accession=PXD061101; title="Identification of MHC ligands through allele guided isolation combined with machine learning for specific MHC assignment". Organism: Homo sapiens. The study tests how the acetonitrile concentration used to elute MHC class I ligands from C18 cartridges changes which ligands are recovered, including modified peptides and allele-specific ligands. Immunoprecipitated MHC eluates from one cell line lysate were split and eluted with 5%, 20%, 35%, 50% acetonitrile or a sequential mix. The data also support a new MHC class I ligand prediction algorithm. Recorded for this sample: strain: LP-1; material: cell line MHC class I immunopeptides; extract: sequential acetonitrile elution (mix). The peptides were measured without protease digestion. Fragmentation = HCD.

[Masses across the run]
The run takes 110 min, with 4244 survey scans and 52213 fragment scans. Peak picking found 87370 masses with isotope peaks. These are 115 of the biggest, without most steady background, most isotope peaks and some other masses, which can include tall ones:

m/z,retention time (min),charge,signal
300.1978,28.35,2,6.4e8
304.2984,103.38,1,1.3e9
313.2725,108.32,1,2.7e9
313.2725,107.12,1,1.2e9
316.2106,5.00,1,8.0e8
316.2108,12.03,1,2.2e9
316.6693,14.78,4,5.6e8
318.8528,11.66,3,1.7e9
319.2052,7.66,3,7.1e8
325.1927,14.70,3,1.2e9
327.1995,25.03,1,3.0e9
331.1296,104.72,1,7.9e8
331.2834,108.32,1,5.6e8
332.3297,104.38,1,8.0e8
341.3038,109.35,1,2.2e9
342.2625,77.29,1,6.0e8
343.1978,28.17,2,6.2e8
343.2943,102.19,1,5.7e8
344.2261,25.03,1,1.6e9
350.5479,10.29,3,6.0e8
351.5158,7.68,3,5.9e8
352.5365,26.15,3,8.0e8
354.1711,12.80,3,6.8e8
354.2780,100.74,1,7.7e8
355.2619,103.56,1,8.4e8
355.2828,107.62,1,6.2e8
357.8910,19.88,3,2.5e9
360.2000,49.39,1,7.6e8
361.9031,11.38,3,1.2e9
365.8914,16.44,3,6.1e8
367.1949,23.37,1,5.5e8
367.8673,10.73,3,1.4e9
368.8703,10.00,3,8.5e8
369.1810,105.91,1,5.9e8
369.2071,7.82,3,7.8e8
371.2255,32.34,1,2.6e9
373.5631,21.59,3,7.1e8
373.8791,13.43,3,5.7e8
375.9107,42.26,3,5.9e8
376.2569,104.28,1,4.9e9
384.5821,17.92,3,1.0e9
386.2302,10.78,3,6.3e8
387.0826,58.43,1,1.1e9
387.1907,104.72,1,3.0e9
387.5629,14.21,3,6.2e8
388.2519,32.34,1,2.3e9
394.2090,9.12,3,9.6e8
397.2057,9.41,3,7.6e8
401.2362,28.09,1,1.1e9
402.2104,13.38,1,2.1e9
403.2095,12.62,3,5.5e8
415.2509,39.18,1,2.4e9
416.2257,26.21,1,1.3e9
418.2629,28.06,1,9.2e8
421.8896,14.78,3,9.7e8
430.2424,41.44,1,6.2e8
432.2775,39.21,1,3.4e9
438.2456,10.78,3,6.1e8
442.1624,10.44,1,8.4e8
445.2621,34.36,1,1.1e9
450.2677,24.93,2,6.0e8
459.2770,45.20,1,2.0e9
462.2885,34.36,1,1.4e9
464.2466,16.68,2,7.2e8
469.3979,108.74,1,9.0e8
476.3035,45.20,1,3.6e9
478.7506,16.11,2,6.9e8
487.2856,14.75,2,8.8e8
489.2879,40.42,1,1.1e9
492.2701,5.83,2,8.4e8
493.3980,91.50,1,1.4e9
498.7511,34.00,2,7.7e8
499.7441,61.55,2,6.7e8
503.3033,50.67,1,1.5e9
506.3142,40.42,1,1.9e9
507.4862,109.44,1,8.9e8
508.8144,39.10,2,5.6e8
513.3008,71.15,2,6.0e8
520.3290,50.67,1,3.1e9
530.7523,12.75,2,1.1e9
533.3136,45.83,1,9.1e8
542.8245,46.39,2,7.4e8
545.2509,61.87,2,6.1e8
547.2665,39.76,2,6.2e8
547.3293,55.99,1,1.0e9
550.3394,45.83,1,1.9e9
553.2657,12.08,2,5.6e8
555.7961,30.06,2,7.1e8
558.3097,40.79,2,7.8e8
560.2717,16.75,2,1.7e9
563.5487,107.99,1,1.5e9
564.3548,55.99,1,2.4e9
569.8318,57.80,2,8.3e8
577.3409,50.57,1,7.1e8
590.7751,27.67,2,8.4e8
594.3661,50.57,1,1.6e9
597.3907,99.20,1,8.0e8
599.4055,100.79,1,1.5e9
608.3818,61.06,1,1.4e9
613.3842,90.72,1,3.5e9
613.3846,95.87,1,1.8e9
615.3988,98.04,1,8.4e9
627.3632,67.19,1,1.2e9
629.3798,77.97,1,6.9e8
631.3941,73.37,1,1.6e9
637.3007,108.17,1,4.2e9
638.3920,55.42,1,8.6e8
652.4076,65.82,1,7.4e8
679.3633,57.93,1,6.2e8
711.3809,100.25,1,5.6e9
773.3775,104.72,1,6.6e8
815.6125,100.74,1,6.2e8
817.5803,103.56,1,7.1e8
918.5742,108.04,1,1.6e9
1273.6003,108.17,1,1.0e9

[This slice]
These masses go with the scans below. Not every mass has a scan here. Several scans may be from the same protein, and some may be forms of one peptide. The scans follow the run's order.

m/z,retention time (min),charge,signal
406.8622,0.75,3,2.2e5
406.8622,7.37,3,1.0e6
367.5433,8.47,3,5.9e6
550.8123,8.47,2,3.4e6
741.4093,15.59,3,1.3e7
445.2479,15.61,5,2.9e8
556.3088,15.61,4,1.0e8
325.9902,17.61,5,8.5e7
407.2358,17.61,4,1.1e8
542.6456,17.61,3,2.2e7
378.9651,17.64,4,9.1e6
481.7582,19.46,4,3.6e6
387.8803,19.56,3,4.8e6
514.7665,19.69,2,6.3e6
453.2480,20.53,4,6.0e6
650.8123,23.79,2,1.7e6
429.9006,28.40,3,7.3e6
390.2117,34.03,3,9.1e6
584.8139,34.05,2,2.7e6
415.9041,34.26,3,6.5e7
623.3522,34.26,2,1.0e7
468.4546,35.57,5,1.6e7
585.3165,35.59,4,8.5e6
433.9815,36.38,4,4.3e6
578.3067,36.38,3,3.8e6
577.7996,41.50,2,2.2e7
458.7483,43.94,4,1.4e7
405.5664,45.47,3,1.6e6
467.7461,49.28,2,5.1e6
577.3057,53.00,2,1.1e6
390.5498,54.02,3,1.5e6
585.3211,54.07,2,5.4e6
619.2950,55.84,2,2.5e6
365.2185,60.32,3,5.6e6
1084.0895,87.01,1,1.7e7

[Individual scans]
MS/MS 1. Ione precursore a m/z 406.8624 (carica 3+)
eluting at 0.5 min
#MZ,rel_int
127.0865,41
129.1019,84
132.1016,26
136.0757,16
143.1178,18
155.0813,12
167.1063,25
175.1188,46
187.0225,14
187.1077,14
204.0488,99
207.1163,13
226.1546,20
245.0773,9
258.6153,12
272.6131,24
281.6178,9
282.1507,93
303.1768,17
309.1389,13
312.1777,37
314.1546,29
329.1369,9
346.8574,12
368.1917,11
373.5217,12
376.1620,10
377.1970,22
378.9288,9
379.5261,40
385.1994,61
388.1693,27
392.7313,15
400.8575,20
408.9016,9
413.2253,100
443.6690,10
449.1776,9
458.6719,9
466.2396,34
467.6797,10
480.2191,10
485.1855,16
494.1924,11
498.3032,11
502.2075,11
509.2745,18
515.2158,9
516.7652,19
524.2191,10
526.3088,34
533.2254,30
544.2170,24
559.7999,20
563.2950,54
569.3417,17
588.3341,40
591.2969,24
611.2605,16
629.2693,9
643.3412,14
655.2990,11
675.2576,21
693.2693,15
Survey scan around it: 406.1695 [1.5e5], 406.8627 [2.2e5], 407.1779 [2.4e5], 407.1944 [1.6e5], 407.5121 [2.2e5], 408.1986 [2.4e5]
What each peak is: 175.1188 is y_1, 207.1163 is y_3^2, 272.6131 is b_4-H2O^2, 281.6178 is b_4^2, 312.1777 is y_2, 400.8575 is prec-H2O^3, 413.2253 is y_3, 526.3088 is y_4, 544.2170 is b_4-H2O, 629.2693 is b_5-CH4SO, 675.2576 is b_5-H2O, 693.2693 is b_5
Sequence: EM(ox)REMLTHR
Conf.: 95%
Source protein: Hypoxia-inducible factor 1-alpha (HIF1A, Q16665)

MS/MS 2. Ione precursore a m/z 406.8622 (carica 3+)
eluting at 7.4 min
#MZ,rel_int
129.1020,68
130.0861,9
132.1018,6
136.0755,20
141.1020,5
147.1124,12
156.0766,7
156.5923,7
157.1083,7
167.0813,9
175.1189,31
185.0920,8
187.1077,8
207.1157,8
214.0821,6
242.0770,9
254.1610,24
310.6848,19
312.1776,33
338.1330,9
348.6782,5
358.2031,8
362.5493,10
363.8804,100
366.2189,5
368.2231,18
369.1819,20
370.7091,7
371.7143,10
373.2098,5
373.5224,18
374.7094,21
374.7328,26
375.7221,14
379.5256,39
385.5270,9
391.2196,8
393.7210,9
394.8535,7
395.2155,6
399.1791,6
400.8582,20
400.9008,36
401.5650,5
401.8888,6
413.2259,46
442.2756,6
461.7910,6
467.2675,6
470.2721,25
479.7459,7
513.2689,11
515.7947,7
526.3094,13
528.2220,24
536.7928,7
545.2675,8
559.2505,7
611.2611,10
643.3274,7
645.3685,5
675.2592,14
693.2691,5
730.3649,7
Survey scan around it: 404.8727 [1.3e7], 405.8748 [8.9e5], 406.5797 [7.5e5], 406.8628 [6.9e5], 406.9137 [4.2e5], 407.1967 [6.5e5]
The same precursor as scan 1, but 7 min later. A modification may sit on another residue here, which would move the fragments between the two sites. The peaks in common include scan 1's b_5, y_1, y_2, y_3, y_3^2 and y_4.
What each peak is: 156.5923 is y_2^2, 157.1083 is y_1-H2O, 175.1189 is y_1, 207.1157 is y_3^2, 312.1776 is y_2, 338.1330 is b_5-H2O^2, 385.5270 is prec-CH4SO^3, 395.2155 is y_3-H2O, 399.1791 is b_3-H2O, 400.8582 is prec-H2O^3, 413.2259 is y_3, 479.7459 is y_7^2, 513.2689 is y_8-CH4SO^2, 526.3094 is y_4, 528.2220 is b_4-H2O, 545.2675 is y_8^2, 675.2592 is b_5-H2O, 693.2691 is b_5
Sequence: EMREM(ox)LTHR
Conf.: 99%
Source protein: Hypoxia-inducible factor 1-alpha (HIF1A, Q16665)

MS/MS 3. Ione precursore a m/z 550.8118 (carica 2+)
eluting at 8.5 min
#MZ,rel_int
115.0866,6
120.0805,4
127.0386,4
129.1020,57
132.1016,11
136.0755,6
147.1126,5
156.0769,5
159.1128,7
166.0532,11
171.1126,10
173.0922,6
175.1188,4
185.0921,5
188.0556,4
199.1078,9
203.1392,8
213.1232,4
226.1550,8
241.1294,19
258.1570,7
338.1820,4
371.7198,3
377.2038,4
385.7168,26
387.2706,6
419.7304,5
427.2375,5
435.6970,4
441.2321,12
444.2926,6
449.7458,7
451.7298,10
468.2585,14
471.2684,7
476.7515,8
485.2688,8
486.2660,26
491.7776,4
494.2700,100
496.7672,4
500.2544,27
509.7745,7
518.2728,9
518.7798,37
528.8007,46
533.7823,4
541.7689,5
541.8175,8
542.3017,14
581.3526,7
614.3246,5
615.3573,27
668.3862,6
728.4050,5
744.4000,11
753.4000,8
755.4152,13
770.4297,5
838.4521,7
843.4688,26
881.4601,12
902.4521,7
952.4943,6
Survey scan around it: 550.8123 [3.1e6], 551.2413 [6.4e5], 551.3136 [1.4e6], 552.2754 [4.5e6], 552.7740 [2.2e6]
What each peak is: 132.1016 is y_1, 203.1392 is y_2, 241.1294 is b_2-NH3, 258.1570 is b_2, 377.2038 is b_6-NH3^2, 385.7168 is b_6^2, 441.2321 is b_7-NH3^2, 449.7458 is b_7^2, 468.2585 is b_4-H2O, 476.7515 is b_8-NH3^2, 485.2688 is b_8^2, 486.2660 is b_4, 491.7776 is y_8-NH3^2, 542.3017 is prec-NH3^2, 614.3246 is b_5, 615.3573 is y_5, 744.4000 is y_6, 753.4000 is b_6-NH3, 770.4297 is b_6, 843.4688 is y_7, 881.4601 is b_7-NH3, 952.4943 is b_8-NH3
Sequence: TRVEQRQAL
Conf.: 99%
Source protein: Helicase SRCAP (SRCAP, Q6ZRS2)

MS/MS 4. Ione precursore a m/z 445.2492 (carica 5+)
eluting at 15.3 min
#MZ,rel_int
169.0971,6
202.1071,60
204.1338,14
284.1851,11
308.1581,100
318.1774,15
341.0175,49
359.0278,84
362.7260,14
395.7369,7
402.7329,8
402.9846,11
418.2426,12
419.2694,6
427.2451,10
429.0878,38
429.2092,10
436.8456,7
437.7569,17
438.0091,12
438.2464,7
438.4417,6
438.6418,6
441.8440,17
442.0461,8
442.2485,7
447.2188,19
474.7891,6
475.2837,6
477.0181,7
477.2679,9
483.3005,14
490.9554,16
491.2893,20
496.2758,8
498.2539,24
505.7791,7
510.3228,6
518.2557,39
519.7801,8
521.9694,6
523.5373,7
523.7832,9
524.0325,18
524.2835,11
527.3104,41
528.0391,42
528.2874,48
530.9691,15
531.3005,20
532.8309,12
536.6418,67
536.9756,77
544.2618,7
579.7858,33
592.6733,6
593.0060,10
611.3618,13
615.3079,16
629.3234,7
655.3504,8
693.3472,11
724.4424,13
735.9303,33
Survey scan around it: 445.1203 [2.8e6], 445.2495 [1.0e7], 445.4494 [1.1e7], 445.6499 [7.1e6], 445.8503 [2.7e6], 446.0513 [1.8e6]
What each peak is: 204.1338 is y_2, 308.1581 is y_6^2, 318.1774 is y_3, 362.7260 is b_6^2, 419.2694 is b_7^2, 429.2092 is y_4-H2O, 441.8440 is prec-NH3^5, 442.0461 is prec-NH3^5 13C, 442.2485 is prec-NH3^5 13C2, 447.2188 is y_4, 474.7891 is b_8-NH3^2, 483.3005 is b_8^2, 490.9554 is b_12^3, 491.2893 is b_12^3 13C, 498.2539 is y_9^2, 518.2557 is y_5, 532.8309 is b_9^2, 536.6418 is b_13^3, 536.9756 is b_13^3 13C, 544.2618 is internal-YSRH, 579.7858 is y_10^2, 592.6733 is b_15^3, 593.0060 is b_15^3 13C, 615.3079 is y_6, 629.3234 is y_11^2, 693.3472 is y_12^2, 724.4424 is b_6, 735.9303 is b_12^2
Sequence: IQRTPKIQVYSRHPAENGK
Conf.: 99%
Source protein: Beta-2-microglobulin (B2M, P61769)

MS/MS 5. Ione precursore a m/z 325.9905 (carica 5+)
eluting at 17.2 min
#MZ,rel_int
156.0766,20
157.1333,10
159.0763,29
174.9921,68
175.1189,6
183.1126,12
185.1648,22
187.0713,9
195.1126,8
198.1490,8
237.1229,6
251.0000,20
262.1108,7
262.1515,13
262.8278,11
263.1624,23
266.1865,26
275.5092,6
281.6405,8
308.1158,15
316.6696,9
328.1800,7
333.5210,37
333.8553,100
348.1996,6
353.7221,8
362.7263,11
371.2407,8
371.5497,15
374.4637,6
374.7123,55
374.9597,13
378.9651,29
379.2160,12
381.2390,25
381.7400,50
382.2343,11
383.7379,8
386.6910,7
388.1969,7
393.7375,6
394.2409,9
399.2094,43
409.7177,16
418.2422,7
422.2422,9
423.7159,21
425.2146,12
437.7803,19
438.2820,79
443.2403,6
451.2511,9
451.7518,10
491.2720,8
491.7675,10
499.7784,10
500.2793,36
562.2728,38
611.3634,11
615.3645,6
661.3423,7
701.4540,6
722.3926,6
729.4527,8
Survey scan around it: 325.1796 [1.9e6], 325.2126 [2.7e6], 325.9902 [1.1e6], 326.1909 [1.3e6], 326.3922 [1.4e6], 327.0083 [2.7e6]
What each peak is: 156.0766 is y_1, 281.6405 is y_4^2, 353.7221 is b_6-H2O^2, 362.7263 is b_6^2, 386.6910 is y_6-NH3^2, 399.2094 is y_3, 562.2728 is y_4, 661.3423 is y_5
Sequence: IQRTPKIQVYSRH
Conf.: 90%
Source protein: Beta-2-microglobulin (B2M, P61769)

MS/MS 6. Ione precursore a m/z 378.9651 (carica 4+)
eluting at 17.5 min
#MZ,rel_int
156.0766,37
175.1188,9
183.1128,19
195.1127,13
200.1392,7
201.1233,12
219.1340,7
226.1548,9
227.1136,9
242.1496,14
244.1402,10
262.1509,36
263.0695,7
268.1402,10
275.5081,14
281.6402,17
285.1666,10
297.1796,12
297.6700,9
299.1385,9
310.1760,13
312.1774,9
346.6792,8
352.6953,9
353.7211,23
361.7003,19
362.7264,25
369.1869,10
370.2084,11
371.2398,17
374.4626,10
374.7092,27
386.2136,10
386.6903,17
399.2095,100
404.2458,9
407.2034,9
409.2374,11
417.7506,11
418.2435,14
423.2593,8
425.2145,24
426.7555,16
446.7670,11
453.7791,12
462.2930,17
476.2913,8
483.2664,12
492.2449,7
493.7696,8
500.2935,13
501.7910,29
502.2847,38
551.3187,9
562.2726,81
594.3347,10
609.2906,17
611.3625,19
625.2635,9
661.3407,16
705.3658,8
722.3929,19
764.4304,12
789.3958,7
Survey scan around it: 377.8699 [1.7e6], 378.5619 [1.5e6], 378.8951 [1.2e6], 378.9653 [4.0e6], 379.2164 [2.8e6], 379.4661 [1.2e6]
Against scan 5, this peptide measures about 113.08 Da lighter. The peaks in common include scan 5's y_1, y_3, y_4, y_4^2 and y_5.
What each peak is: 156.0766 is y_1, 226.1548 is internal-PK, 242.1496 is internal-IQ, 244.1402 is internal-SR, 268.1402 is b_2-NH3, 281.6402 is y_4^2, 285.1666 is b_2, 297.1796 is b_5-H2O^2, 297.6700 is b_5-NH3^2, 312.1774 is y_2, 353.7211 is b_6-H2O^2, 362.7264 is b_6^2, 369.1869 is b_3-NH3, 374.4626 is prec-H2O^4, 374.7092 is prec-NH3^4, 386.2136 is b_3, 386.6903 is y_6-NH3^2, 399.2095 is y_3, 407.2034 is internal-YSR, 417.7506 is b_7-H2O^2, 418.2435 is b_7-NH3^2, 426.7555 is b_7^2, 476.2913 is b_8^2, 483.2664 is b_4, 562.2726 is y_4, 594.3347 is b_5-NH3, 611.3625 is b_5, 661.3407 is y_5, 789.3958 is y_6
Sequence: QRTPKIQVYSRH
Conf.: 99%
Source protein: Beta-2-microglobulin (B2M, P61769)

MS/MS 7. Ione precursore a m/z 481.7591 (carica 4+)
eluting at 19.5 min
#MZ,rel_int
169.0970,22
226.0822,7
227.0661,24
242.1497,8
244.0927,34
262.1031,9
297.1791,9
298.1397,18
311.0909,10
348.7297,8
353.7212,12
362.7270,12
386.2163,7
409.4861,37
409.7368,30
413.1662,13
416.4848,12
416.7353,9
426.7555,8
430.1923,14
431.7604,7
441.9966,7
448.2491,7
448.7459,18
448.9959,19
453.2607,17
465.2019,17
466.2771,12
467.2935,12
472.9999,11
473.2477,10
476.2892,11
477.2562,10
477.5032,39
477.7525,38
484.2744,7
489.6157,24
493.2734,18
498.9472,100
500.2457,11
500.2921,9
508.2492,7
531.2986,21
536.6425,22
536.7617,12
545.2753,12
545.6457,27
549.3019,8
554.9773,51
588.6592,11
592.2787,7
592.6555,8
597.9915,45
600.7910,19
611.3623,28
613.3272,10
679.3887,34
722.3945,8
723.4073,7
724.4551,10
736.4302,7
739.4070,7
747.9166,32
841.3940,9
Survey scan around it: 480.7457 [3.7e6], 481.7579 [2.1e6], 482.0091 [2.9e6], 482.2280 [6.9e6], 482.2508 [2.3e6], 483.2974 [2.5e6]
Against scan 6, the neutral mass is about 411.18 Da heavier. The peaks in common include scan 6's b_3, b_5, b_6^2, b_7^2 and b_8^2.
What each peak is: 169.0970 is internal-PA, 242.1497 is internal-IQ, 244.0927 is y_2-H2O, 262.1031 is y_2, 297.1791 is b_5-H2O^2, 298.1397 is internal-PAE, 353.7212 is b_6-H2O^2, 362.7270 is b_6^2, 386.2163 is b_3, 413.1662 is y_4-NH3, 426.7555 is b_7^2, 430.1923 is y_4, 453.2607 is b_11^3, 467.2935 is internal-PKIQ, 476.2892 is b_8^2, 477.2562 is prec-H2O^4, 477.5032 is prec-NH3^4, 477.7525 is prec-NH3^4 13C, 498.9472 is b_12^3, 531.2986 is b_13^3, 536.7617 is y_9^2, 554.9773 is b_14^3, 592.2787 is y_10-NH3^2, 597.9915 is b_15^3, 600.7910 is y_10^2, 611.3623 is b_5, 679.3887 is b_11^2, 739.4070 is b_12-NH3^2, 747.9166 is b_12^2
Sequence: QRTPKIQVYSRHPAEN
Conf.: 99%
Source protein: Beta-2-microglobulin (B2M, P61769)

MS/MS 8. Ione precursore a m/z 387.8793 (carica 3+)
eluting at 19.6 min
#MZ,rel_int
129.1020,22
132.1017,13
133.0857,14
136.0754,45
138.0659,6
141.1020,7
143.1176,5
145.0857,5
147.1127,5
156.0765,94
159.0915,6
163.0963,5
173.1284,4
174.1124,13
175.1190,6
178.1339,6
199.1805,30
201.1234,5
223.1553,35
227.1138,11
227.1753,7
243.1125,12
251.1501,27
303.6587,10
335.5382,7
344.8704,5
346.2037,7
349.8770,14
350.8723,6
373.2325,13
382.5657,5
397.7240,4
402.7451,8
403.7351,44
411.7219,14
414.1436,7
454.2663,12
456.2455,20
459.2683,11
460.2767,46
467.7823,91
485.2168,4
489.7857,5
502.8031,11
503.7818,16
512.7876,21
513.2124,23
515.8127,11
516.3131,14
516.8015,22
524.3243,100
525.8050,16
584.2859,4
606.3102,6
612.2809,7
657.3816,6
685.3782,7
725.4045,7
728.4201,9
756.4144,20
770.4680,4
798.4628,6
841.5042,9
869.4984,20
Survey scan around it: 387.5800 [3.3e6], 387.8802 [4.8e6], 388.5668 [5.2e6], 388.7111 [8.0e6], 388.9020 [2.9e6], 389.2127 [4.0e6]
What each peak is: 138.0659 is y_1-H2O, 156.0765 is y_1, 159.0915 is W immonium, 223.1553 is a_2, 227.1138 is y_2, 251.1501 is b_2, 411.7219 is b_6^2, 456.2455 is y_7^2, 503.7818 is b_8^2, 512.7876 is y_8^2, 725.4045 is y_6
Sequence: HLWTRQLAH
Conf.: 99%
Source protein: Structural maintenance of chromosomes flexible hinge domain-containing protein 1 (SMCHD1, A6NHR9)

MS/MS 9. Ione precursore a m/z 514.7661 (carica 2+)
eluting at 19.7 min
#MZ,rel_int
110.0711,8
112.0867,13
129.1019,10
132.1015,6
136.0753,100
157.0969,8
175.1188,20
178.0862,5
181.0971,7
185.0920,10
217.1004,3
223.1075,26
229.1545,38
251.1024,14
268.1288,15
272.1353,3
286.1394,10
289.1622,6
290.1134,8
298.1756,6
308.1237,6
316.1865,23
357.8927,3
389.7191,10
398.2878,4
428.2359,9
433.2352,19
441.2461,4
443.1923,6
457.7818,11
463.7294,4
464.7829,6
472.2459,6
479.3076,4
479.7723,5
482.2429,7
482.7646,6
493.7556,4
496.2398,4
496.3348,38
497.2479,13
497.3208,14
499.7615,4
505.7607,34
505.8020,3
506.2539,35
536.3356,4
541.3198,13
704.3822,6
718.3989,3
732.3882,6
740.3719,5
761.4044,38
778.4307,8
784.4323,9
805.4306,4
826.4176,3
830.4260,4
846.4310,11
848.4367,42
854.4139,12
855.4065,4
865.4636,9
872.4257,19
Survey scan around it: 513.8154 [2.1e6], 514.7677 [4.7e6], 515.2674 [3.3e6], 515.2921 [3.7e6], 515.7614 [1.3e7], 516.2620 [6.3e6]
What each peak is: 112.0867 is R-NH3 immonium, 136.0753 is Y immonium, 175.1188 is y_1, 223.1075 is a_2, 251.1024 is b_2, 272.1353 is y_2-NH3, 289.1622 is y_2, 290.1134 is b_3-H2O, 308.1237 is b_3, 389.7191 is y_6^2, 428.2359 is y_3-NH3, 433.2352 is y_7^2, 505.7607 is prec-H2O^2, 506.2539 is prec-NH3^2, 541.3198 is y_4-NH3, 704.3822 is y_5-NH3, 740.3719 is b_6, 761.4044 is y_6-NH3, 778.4307 is y_6, 826.4176 is a_7, 848.4367 is y_7-NH3, 854.4139 is b_7, 865.4636 is y_7
Sequence: YSGYIRNR
Conf.: 98%
Source protein: Structural maintenance of chromosomes flexible hinge domain-containing protein 1 (SMCHD1, A6NHR9)

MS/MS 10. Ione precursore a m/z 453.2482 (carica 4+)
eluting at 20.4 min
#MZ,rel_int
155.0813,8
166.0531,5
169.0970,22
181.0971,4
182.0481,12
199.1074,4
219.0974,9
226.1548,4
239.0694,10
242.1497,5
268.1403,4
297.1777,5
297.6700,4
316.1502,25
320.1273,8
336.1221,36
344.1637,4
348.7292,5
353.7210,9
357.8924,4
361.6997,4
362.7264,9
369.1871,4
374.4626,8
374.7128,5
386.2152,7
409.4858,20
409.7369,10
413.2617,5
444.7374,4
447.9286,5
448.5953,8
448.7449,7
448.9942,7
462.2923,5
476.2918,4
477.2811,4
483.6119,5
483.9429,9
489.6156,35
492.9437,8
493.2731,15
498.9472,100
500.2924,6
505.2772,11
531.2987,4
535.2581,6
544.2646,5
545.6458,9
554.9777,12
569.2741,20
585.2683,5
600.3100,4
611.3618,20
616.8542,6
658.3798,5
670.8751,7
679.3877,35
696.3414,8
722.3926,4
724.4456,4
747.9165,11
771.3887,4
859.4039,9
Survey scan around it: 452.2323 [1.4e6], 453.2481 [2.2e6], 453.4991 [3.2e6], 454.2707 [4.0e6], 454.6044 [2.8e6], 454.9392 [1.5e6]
Compared with scan 7, this peptide measures about 114.04 Da lighter. Shared peaks include that scan's b_5, b_6^2, b_8^2, b_11^2, b_12^2, b_12^3, b_13^3 and b_14^3. Moved by the same mass: scan 7's y_4 to 316.1502 (y_3 here).
What each peak is: 169.0970 is internal-PA, 181.0971 is internal-TP-H2O, 199.1074 is internal-TP, 219.0974 is y_2, 226.1548 is internal-PK, 242.1497 is internal-IQ, 268.1403 is b_2-NH3, 297.1777 is b_5-H2O^2, 297.6700 is b_5-NH3^2, 316.1502 is y_3, 353.7210 is b_6-H2O^2, 362.7264 is b_6^2, 369.1871 is b_3-NH3, 386.2152 is b_3, 448.7449 is prec-H2O^4, 448.9942 is prec-NH3^4, 476.2918 is b_8^2, 498.9472 is b_12^3, 531.2987 is b_13^3, 535.2581 is y_9-NH3^2, 544.2646 is internal-YSRH, 554.9777 is b_14^3, 600.3100 is y_10^2, 611.3618 is b_5, 670.8751 is b_11-NH3^2, 679.3877 is b_11^2, 696.3414 is y_6, 724.4456 is b_6, 747.9165 is b_12^2, 859.4039 is y_7
Sequence: QRTPKIQVYSRHPAE
Conf.: 99%
Source protein: Beta-2-microglobulin (B2M, P61769)

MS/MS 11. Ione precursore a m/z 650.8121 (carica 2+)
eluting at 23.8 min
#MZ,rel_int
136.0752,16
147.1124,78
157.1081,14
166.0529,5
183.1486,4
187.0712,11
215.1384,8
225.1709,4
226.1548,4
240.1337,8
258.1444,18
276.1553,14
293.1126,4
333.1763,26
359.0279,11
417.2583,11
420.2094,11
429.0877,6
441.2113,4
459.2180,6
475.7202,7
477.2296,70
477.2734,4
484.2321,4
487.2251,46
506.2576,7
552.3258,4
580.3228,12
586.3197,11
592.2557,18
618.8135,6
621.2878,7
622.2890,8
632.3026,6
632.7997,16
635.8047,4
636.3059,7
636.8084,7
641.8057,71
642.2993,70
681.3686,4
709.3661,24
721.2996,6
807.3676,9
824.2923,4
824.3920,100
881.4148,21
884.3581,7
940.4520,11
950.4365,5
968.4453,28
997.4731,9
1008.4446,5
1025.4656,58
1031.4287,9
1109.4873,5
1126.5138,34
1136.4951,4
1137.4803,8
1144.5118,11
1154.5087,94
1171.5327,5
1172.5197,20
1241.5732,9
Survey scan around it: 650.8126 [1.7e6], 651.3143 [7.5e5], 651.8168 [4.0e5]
What each peak is: 136.0752 is Y immonium, 147.1124 is y_1, 187.0712 is internal-GE, 258.1444 is y_2-H2O, 276.1553 is y_2, 293.1126 is internal-YE, 333.1763 is y_3, 417.2583 is b_3, 420.2094 is y_4, 441.2113 is b_7^2, 459.2180 is y_5-H2O, 475.7202 is b_8-H2O^2, 477.2296 is y_5, 552.3258 is a_4, 580.3228 is b_4, 592.2557 is y_6, 641.8057 is prec-H2O^2, 642.2993 is prec-NH3^2, 681.3686 is a_5, 709.3661 is b_5, 721.2996 is y_7, 807.3676 is b_6-NH3, 824.3920 is b_6, 881.4148 is b_7, 884.3581 is y_8, 940.4520 is a_8, 950.4365 is b_8-H2O, 968.4453 is b_8, 997.4731 is a_9, 1008.4446 is b_9-NH3, 1025.4656 is b_9, 1031.4287 is y_9, 1126.5138 is a_10, 1136.4951 is b_10-H2O, 1137.4803 is b_10-NH3, 1144.5118 is y_10, 1154.5087 is b_10
Sequence: RLFYEDGSGEK
Conf.: 99%
Source protein: Plexin-B2 (PLXNB2, O15031)

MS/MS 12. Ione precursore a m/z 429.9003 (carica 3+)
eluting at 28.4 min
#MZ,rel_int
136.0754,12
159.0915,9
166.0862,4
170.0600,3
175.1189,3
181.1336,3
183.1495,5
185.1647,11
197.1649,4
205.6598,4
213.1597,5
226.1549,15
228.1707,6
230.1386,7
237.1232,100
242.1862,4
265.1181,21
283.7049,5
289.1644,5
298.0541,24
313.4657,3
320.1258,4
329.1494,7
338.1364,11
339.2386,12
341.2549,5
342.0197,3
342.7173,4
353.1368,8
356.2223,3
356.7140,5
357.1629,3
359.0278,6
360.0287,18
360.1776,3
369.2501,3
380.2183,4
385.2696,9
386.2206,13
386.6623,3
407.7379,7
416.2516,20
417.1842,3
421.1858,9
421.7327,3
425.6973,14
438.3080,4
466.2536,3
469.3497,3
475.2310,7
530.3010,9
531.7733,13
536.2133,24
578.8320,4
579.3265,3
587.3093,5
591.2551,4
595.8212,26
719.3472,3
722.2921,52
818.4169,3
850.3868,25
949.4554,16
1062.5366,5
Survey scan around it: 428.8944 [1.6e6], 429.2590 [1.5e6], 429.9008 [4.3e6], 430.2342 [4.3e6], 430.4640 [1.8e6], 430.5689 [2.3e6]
What each peak is: 159.0915 is W immonium, 226.1549 is b_2, 283.7049 is b_5^2, 339.2386 is b_3, 341.2549 is internal-KIV, 353.1368 is y_5-NH3^2, 417.1842 is y_6-NH3^2, 421.1858 is y_3, 425.6973 is y_6^2, 438.3080 is b_4, 469.3497 is internal-KIVK, 475.2310 is y_7^2, 531.7733 is y_8^2, 536.2133 is y_4, 587.3093 is y_9-NH3^2, 595.8212 is y_9^2, 722.2921 is y_5, 850.3868 is y_6, 949.4554 is y_7, 1062.5366 is y_8
Sequence: PKIVKWDRDM
Conf.: 99%
Source protein: Beta-2-microglobulin (B2M, P61769)

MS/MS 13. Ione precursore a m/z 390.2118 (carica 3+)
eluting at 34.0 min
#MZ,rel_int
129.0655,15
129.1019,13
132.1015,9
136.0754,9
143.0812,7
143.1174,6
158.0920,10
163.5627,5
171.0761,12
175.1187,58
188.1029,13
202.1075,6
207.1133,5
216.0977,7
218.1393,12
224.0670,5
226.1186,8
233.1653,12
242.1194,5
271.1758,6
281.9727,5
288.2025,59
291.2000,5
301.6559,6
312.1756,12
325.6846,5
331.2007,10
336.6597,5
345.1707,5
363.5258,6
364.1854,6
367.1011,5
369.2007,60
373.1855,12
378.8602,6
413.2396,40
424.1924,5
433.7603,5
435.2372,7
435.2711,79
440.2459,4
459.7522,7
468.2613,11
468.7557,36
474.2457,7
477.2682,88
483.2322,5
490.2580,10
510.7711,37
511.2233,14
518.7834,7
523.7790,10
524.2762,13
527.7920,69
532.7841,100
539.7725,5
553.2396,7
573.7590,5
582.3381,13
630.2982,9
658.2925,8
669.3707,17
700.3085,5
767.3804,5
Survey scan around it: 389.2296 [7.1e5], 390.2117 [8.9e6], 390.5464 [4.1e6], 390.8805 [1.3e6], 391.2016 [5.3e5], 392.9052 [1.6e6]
What each peak is: 158.0920 is y_1-NH3, 175.1187 is y_1, 188.1029 is a_2, 216.0977 is b_2, 218.1393 is y_3^2, 242.1194 is b_4-NH3^2, 271.1758 is y_2-NH3, 288.2025 is y_2, 413.2396 is y_6^2, 435.2711 is y_3, 468.2613 is y_7-H2O^2, 468.7557 is y_7-NH3^2, 477.2682 is y_7^2, 483.2322 is b_4-NH3, 518.7834 is y_8-H2O^2, 527.7920 is y_8^2, 582.3381 is y_4, 669.3707 is y_5
Sequence: NTQRSFFLR
Conf.: 99%
Source protein: Hypoxia-inducible factor 1-alpha (HIF1A, Q16665)

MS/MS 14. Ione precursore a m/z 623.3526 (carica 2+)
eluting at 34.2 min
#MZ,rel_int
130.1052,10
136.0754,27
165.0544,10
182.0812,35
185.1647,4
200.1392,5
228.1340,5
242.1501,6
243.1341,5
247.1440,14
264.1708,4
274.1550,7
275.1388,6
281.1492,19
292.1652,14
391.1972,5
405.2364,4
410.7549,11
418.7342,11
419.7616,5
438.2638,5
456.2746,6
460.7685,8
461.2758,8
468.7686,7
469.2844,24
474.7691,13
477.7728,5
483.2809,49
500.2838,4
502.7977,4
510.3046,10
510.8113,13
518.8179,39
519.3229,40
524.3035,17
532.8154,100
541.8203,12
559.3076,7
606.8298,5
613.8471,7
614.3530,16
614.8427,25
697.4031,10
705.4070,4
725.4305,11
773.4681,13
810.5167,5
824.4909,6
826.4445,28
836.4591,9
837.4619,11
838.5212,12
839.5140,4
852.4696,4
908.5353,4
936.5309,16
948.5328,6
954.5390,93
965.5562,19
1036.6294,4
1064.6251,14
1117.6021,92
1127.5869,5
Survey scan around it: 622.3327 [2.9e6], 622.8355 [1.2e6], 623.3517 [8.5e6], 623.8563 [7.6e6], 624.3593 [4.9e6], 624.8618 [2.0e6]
What each peak is: 136.0754 is Y immonium, 182.0812 is y_1, 264.1708 is a_2, 274.1550 is b_2-H2O, 275.1388 is b_2-NH3, 281.1492 is y_2, 292.1652 is b_2, 468.7686 is y_7-H2O^2, 474.7691 is b_7-NH3^2, 477.7728 is y_7^2, 483.2809 is b_7^2, 524.3035 is b_8-NH3^2, 532.8154 is b_8^2, 559.3076 is y_8^2, 614.3530 is prec-H2O^2, 614.8427 is prec-NH3^2, 697.4031 is y_5, 705.4070 is b_5, 826.4445 is y_6, 852.4696 is b_6, 936.5309 is y_7-H2O, 948.5328 is b_7-NH3, 954.5390 is y_7, 965.5562 is b_7, 1036.6294 is a_8, 1064.6251 is b_8, 1117.6021 is y_8
Sequence: KYKERFLVY
Conf.: 99%
Source protein: Proto-oncogene vav (VAV1, P15498)

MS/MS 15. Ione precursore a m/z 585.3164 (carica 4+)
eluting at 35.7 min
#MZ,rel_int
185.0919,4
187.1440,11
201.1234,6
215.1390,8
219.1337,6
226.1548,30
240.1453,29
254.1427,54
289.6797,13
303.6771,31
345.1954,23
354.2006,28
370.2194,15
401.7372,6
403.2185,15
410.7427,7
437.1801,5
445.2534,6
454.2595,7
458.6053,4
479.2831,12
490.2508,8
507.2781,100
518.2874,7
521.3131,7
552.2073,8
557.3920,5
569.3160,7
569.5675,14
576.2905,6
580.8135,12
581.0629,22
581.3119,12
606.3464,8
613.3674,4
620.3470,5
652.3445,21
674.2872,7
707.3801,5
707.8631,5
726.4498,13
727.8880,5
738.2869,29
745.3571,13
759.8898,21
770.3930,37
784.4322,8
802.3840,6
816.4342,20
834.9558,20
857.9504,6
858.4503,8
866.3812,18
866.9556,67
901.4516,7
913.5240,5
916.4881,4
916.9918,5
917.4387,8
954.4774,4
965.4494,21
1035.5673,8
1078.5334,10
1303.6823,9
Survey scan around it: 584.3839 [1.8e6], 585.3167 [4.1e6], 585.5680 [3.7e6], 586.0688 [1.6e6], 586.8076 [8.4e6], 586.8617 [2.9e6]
What each peak is: 187.1440 is internal-TL-CO, 201.1234 is internal-VT, 215.1390 is internal-TL, 226.1548 is internal-PK, 254.1427 is b_4^2, 303.6771 is b_5^2, 345.1954 is b_6-H2O^2, 354.2006 is b_6^2, 370.2194 is b_3, 401.7372 is b_7-H2O^2, 410.7427 is b_7^2, 437.1801 is y_3, 445.2534 is b_8-H2O^2, 454.2595 is b_8^2, 458.6053 is b_12^3, 479.2831 is a_4, 490.2508 is b_4-NH3, 507.2781 is b_4, 518.2874 is b_9^2, 552.2073 is y_4, 569.3160 is prec-CH4SO^4, 569.5675 is prec-CH4SO^4 13C, 580.8135 is prec-H2O^4, 581.0629 is prec-NH3^4, 581.3119 is prec-NH3^4 13C, 606.3464 is b_5, 620.3470 is y_10-CH4SO^2, 652.3445 is y_10^2, 674.2872 is y_5-CH4SO, 707.8631 is y_11-NH3^2, 727.8880 is y_12-CH4SO^2, 738.2869 is y_5, 759.8898 is y_12^2, 784.4322 is y_13-CH4SO^2, 802.3840 is y_6-CH4SO, 816.4342 is y_13^2, 834.9558 is y_14-CH4SO^2, 857.9504 is y_14-H2O^2, 858.4503 is y_14-NH3^2, 866.3812 is y_6, 866.9556 is y_14^2, 901.4516 is y_7-CH4SO, 916.4881 is y_15^2, 916.9918 is y_15^2 13C, 965.4494 is y_7, 1035.5673 is b_9, 1078.5334 is y_8, 1303.6823 is y_10
Sequence: RVNHVTLSQPKIVKWDRDM(ox)
Conf.: 99%
Source protein: Beta-2-microglobulin (B2M, P61769)

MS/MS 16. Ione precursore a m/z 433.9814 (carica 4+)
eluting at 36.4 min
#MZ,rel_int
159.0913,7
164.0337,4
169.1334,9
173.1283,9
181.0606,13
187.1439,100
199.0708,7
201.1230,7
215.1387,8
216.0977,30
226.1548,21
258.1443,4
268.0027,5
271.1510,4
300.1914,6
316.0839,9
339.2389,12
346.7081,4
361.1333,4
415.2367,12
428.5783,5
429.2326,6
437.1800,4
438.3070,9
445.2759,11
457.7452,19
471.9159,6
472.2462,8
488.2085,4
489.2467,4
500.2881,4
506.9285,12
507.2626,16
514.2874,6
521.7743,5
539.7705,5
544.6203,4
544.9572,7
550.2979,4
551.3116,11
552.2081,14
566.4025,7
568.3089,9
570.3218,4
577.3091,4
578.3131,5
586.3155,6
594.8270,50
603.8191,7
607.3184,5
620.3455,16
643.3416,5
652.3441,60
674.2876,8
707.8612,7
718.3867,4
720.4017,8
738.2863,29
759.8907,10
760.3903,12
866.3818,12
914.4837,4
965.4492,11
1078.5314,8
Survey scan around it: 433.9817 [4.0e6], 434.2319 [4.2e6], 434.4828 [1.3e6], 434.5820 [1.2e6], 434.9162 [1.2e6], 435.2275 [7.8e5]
Compared with scan 15, this peptide measures about 605.34 Da lighter. Shared peaks include scan 15's y_3, y_4, y_5, y_6, y_7, y_8, y_10^2 and y_12^2.
What each peak is: 159.0913 is W immonium, 173.1283 is internal-LS-CO, 187.1439 is a_2, 201.1230 is internal-LS, 215.1387 is b_2, 216.0977 is internal-SQ, 226.1548 is internal-PK, 339.2389 is internal-PKI, 361.1333 is y_5-NH3^2, 437.1800 is y_3, 438.3070 is internal-PKIV, 488.2085 is y_4-CH4SO, 506.9285 is y_12^3, 507.2626 is y_12^3 13C, 539.7705 is y_8^2, 544.6203 is y_13^3, 544.9572 is y_13^3 13C, 552.2081 is y_4, 566.4025 is internal-PKIVK, 603.8191 is y_9^2, 620.3455 is y_10-CH4SO^2, 643.3416 is y_10-H2O^2, 652.3441 is y_10^2, 674.2876 is y_5-CH4SO, 707.8612 is y_11-NH3^2, 738.2863 is y_5, 759.8907 is y_12^2, 760.3903 is y_12^2 13C, 866.3818 is y_6, 965.4492 is y_7, 1078.5314 is y_8
Sequence: TLSQPKIVKWDRDM(ox)
Conf.: 99%
Source protein: Beta-2-microglobulin (B2M, P61769)

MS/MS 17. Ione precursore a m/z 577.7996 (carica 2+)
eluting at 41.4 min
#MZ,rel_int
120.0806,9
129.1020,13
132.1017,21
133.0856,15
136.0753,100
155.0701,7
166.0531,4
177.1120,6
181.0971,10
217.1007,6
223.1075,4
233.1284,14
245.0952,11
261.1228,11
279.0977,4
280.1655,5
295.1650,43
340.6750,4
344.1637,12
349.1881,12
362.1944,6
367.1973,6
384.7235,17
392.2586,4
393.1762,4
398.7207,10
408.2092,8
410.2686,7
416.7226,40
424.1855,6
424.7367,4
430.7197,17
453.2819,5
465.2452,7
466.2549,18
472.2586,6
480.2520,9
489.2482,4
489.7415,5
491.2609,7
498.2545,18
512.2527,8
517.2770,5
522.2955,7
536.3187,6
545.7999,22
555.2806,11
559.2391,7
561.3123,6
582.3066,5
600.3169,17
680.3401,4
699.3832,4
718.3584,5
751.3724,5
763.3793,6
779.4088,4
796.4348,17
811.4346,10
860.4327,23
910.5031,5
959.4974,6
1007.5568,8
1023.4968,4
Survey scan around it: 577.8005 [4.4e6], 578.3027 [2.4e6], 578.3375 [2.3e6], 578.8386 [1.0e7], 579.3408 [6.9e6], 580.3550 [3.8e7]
What each peak is: 132.1017 is y_1, 136.0753 is Y immonium, 181.0971 is b_2-CH4SO, 217.1007 is a_2, 233.1284 is internal-PY-CO, 245.0952 is b_2, 261.1228 is internal-PY, 280.1655 is b_3-CH4SO, 295.1650 is y_2, 340.6750 is b_6-NH3^2, 344.1637 is b_3, 349.1881 is b_6^2, 424.1855 is internal-PYY, 430.7197 is b_7^2, 453.2819 is internal-PVKQ, 472.2586 is b_4, 512.2527 is b_8^2, 517.2770 is internal-KQPY, 536.3187 is b_5-CH4SO, 545.7999 is prec-CH4SO^2, 555.2806 is y_4, 582.3066 is b_5-H2O, 600.3169 is b_5, 680.3401 is b_6-NH3, 796.4348 is b_7-CH4SO, 811.4346 is y_6, 860.4327 is b_7, 910.5031 is y_7, 959.4974 is b_8-CH4SO, 1007.5568 is y_8, 1023.4968 is b_8
Sequence: M(ox)PVKQPYYL
Conf.: 99%
Source protein: Nonsense-mediated mRNA decay factor SMG7 (SMG7, Q92540)

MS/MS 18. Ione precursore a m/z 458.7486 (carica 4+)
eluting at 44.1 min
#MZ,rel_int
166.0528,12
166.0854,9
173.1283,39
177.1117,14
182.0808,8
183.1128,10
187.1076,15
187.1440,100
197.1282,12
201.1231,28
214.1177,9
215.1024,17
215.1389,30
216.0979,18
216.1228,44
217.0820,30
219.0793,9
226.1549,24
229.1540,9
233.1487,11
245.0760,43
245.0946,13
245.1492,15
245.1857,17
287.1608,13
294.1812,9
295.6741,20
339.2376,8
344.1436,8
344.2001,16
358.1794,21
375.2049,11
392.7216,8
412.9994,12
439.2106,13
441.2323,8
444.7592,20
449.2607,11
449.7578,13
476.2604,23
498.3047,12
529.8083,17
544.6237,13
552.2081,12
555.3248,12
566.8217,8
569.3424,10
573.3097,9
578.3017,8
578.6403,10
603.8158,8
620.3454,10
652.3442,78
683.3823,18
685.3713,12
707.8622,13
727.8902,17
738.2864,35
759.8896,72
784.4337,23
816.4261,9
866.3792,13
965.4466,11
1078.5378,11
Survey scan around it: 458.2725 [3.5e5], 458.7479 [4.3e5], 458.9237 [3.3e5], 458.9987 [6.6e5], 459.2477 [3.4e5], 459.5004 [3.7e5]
Compared with scan 16, the neutral mass is about 99.07 Da heavier. The peaks in common include that scan's y_5, y_6, y_7, y_8, y_9^2, y_10^2, y_12^2 and y_13^3.
What each peak is: 166.0528 is y_1, 173.1283 is a_2, 183.1128 is b_2-H2O, 201.1231 is b_2, 217.0820 is y_2-CH4SO, 339.2376 is internal-PKI, 544.6237 is y_13^3, 552.2081 is y_4, 578.3017 is y_14^3, 578.6403 is y_14^3 13C, 603.8158 is y_9^2, 620.3454 is y_10-CH4SO^2, 652.3442 is y_10^2, 707.8622 is y_11-NH3^2, 727.8902 is y_12-CH4SO^2, 738.2864 is y_5, 759.8896 is y_12^2, 784.4337 is y_13-CH4SO^2, 816.4261 is y_13^2, 866.3792 is y_6, 965.4466 is y_7, 1078.5378 is y_8
Sequence: VTLSQPKIVKWDRDM(ox)
Conf.: 99%
Source protein: Beta-2-microglobulin (B2M, P61769)

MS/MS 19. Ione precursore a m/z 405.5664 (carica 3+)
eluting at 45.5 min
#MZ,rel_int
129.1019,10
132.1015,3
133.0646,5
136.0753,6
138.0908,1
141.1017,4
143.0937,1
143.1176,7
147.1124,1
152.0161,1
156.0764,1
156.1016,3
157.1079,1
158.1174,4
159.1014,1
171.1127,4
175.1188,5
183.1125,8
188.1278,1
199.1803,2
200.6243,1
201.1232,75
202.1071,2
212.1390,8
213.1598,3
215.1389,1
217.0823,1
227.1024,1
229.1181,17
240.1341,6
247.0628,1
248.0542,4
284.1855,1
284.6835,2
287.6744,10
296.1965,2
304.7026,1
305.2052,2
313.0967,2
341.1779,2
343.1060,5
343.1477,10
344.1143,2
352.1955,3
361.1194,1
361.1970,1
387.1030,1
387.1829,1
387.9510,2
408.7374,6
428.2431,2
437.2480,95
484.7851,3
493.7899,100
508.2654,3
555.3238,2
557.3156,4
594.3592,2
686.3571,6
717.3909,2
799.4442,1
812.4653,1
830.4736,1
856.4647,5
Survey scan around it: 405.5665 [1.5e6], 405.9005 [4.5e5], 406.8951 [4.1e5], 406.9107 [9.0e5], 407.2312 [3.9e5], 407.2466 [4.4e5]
What each peak is: 143.1176 is internal-IG-CO, 157.1079 is y_1-H2O, 171.1127 is internal-IG, 175.1188 is y_1, 201.1232 is a_2, 229.1181 is b_2, 287.6744 is y_5^2, 352.1955 is y_6^2, 408.7374 is y_7^2, 428.2431 is y_8-H2O^2, 437.2480 is y_8^2, 484.7851 is y_9-H2O^2, 493.7899 is y_9^2, 557.3156 is y_5-NH3, 686.3571 is y_6-NH3, 799.4442 is y_7-NH3, 856.4647 is y_8-NH3
Sequence: DLIGLEGRVSR
Conf.: 99%
Source protein: Helicase SRCAP (SRCAP, Q6ZRS2)

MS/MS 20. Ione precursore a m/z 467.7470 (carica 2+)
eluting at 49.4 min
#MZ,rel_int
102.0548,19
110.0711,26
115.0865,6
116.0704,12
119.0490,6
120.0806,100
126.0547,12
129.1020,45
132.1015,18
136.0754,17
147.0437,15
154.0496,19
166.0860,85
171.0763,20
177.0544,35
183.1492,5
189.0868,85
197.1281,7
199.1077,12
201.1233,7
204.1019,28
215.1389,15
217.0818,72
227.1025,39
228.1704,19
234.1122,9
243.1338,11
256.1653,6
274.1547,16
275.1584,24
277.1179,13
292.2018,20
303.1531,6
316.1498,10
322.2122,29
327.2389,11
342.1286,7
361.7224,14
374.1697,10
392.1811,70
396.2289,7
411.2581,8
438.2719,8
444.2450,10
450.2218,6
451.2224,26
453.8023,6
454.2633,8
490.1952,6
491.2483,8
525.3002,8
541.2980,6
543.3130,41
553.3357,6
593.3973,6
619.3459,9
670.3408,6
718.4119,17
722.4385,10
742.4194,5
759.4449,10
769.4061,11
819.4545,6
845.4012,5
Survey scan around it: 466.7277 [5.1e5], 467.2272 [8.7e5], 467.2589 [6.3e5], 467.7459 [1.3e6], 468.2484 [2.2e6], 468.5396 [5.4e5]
What each peak is: 102.0548 is E immonium, 120.0806 is F immonium, 166.0860 is y_1, 189.0868 is a_2, 197.1281 is internal-VP, 199.1077 is internal-PE-CO, 217.0818 is b_2, 227.1025 is internal-PE, 228.1704 is internal-VK, 277.1179 is y_2-H2O, 316.1498 is b_3, 327.2389 is internal-VKV, 374.1697 is y_3-H2O, 392.1811 is y_3, 444.2450 is b_4, 454.2633 is internal-KVPE, 491.2483 is y_4, 525.3002 is b_5-H2O, 543.3130 is b_5, 619.3459 is y_5, 718.4119 is y_6, 769.4061 is b_7
Sequence: SEVKVPEF
Conf.: 99%
Source protein: Nonsense-mediated mRNA decay factor SMG7 (SMG7, Q92540)

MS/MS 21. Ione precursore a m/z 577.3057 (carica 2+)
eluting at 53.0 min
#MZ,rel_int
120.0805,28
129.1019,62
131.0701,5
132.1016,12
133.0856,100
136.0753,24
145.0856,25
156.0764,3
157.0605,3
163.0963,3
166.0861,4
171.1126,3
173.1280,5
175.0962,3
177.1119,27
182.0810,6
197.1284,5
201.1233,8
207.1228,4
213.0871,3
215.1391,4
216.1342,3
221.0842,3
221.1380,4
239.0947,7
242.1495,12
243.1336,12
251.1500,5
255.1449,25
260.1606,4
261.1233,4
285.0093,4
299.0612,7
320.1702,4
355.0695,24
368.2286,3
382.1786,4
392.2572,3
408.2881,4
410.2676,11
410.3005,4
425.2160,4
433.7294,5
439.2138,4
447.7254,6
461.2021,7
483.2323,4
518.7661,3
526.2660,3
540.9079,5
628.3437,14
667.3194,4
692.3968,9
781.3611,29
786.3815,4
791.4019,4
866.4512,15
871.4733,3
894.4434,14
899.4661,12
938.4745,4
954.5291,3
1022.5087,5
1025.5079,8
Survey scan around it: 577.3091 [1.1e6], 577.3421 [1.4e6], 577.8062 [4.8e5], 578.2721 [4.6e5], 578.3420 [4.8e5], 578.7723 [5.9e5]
What each peak is: 120.0805 is F immonium, 136.0753 is Y immonium, 216.1342 is b_2, 255.1449 is y_2, 368.2286 is y_3, 518.7661 is b_8^2, 526.2660 is b_4, 628.3437 is y_5, 786.3815 is b_6, 791.4019 is y_6, 871.4733 is a_7, 899.4661 is b_7, 938.4745 is y_7, 1025.5079 is y_8
Sequence: KSFYPYIHV
Conf.: 99%
Source protein: Transcription factor 20 (TCF20, Q9UGU0)

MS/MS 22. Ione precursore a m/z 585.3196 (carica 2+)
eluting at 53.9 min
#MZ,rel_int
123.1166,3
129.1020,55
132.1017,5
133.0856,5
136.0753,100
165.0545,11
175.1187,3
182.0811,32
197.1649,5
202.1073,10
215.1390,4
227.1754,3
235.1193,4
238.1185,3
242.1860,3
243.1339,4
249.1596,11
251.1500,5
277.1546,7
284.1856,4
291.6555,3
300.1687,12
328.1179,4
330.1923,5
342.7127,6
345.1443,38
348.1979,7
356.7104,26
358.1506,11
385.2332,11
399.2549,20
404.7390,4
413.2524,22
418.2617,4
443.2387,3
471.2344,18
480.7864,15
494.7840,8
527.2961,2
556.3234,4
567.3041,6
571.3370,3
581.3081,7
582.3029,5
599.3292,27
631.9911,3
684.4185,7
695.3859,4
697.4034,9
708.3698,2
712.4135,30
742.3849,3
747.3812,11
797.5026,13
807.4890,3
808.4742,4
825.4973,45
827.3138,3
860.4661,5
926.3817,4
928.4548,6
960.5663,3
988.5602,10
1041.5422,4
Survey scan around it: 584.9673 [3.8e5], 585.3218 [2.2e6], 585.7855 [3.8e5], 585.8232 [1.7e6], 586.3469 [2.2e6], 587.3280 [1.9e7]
What each peak is: 136.0753 is Y immonium, 182.0811 is y_1, 227.1754 is internal-LL, 242.1860 is b_2, 249.1596 is internal-LY-CO, 251.1500 is internal-HL, 277.1546 is internal-LY, 291.6555 is b_5-NH3^2, 300.1687 is b_5^2, 345.1443 is y_2, 348.1979 is b_6-NH3^2, 356.7104 is b_6^2, 358.1506 is internal-GYH, 404.7390 is b_7-NH3^2, 413.2524 is b_7^2, 471.2344 is internal-IGYH, 494.7840 is b_8^2, 527.2961 is internal-YHLL, 571.3370 is a_5, 582.3029 is b_5-NH3, 599.3292 is b_5, 684.4185 is a_6, 695.3859 is b_6-NH3, 708.3698 is y_5, 712.4135 is b_6, 797.5026 is a_7, 807.4890 is b_7-H2O, 808.4742 is b_7-NH3, 825.4973 is b_7, 928.4548 is y_7, 960.5663 is a_8, 988.5602 is b_8, 1041.5422 is y_8
Sequence: KIGYHLLYY
Conf.: 99%
Source protein: Integrator complex subunit 3 (INTS3, Q68E01)

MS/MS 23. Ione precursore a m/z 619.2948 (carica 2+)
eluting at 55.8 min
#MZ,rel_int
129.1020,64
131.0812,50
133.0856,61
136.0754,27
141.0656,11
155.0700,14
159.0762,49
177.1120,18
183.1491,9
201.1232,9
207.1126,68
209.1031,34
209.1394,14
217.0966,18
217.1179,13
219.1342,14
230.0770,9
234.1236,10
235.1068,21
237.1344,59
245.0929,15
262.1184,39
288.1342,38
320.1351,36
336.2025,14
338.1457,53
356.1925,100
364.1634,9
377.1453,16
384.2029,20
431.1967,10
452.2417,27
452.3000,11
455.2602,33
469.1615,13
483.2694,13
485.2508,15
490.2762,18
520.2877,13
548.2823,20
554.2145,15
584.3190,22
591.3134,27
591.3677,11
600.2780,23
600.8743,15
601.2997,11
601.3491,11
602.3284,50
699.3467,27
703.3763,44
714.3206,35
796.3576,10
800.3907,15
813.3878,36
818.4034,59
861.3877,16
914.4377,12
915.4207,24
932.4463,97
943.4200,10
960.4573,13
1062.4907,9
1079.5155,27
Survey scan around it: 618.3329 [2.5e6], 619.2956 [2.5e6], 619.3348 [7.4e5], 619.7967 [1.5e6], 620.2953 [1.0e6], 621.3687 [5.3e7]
What each peak is: 131.0812 is a_2, 141.0656 is b_2-H2O, 159.0762 is b_2, 201.1232 is y_2-H2O, 219.1342 is y_2, 288.1342 is b_3-H2O, 336.2025 is internal-VHV, 356.1925 is y_3, 377.1453 is internal-FND, 384.2029 is internal-FVH, 455.2602 is y_4, 483.2694 is internal-FVHV, 485.2508 is internal-TFVH, 584.3190 is y_5-H2O, 602.3284 is y_5, 703.3763 is y_6, 800.3907 is y_7-H2O, 818.4034 is y_7, 914.4377 is y_8-H2O, 915.4207 is y_8-NH3, 932.4463 is y_8, 1062.4907 is y_9-NH3, 1079.5155 is y_9
Sequence: ASFNDTFVHVT
Conf.: 99%
Source protein: Small ribosomal subunit protein uS11 (RPS14, P62263)

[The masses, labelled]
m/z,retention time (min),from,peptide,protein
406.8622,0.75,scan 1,EM(ox)REMLTHR,HIF1A
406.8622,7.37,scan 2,EMREM(ox)LTHR,HIF1A
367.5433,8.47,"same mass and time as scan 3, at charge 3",TRVEQRQAL,SRCAP
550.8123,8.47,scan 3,TRVEQRQAL,SRCAP
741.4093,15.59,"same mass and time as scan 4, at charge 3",IQRTPKIQVYSRHPAENGK,B2M
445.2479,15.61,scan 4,IQRTPKIQVYSRHPAENGK,B2M
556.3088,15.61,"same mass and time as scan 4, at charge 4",IQRTPKIQVYSRHPAENGK,B2M
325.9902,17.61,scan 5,IQRTPKIQVYSRH,B2M
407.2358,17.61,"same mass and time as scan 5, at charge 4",IQRTPKIQVYSRH,B2M
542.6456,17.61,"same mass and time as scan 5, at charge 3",IQRTPKIQVYSRH,B2M
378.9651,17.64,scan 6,QRTPKIQVYSRH,B2M
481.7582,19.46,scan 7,QRTPKIQVYSRHPAEN,B2M
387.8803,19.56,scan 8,HLWTRQLAH,SMCHD1
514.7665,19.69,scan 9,YSGYIRNR,SMCHD1
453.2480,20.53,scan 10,QRTPKIQVYSRHPAE,B2M
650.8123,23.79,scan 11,RLFYEDGSGEK,PLXNB2
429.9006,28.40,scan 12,PKIVKWDRDM,B2M
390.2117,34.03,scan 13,NTQRSFFLR,HIF1A
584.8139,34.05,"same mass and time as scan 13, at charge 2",NTQRSFFLR,HIF1A
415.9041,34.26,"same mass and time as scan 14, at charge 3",KYKERFLVY,VAV1
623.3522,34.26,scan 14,KYKERFLVY,VAV1
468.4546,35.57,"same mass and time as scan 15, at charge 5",RVNHVTLSQPKIVKWDRDM(ox),B2M
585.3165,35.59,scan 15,RVNHVTLSQPKIVKWDRDM(ox),B2M
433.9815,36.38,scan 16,TLSQPKIVKWDRDM(ox),B2M
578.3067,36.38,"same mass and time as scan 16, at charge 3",TLSQPKIVKWDRDM(ox),B2M
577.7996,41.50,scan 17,M(ox)PVKQPYYL,SMG7
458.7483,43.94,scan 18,VTLSQPKIVKWDRDM(ox),B2M
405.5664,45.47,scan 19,DLIGLEGRVSR,SRCAP
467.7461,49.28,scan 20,SEVKVPEF,SMG7
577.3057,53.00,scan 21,KSFYPYIHV,TCF20
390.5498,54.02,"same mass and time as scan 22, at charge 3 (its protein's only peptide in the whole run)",KIGYHLLYY,INTS3 (rests on one peptide)
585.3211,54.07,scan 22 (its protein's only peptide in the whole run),KIGYHLLYY,INTS3 (rests on one peptide)
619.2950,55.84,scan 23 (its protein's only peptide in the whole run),ASFNDTFVHVT,RPS14 (rests on one peptide)
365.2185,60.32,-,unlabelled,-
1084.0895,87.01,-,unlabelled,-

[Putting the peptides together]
- Scans 1, 2 and 13: 2 peptides of Hypoxia-inducible factor 1-alpha (HIF1A, Q16665). These scans cover residues 143-151 and 162-170 of its 826 residues.
- Scans 3 and 19: 2 peptides of Helicase SRCAP (SRCAP, Q6ZRS2). These scans cover residues 947-957 and 2093-2101 of its 3230 residues.
- Scans 4, 5, 6, 7, 10, 12, 15, 16 and 18: 9 peptides of Beta-2-microglobulin (B2M, P61769). These scans cover residues 21-39 and 101-119 of its 119 residues.
- Scans 8 and 9: 2 peptides of Structural maintenance of chromosomes flexible hinge domain-containing protein 1 (SMCHD1, A6NHR9). These scans cover residues 283-290 and 340-348 of its 2005 residues.
- Scans 17 and 20: 2 peptides of Nonsense-mediated mRNA decay factor SMG7 (SMG7, Q92540). These scans cover residues 814-822 and 862-869 of its 1137 residues.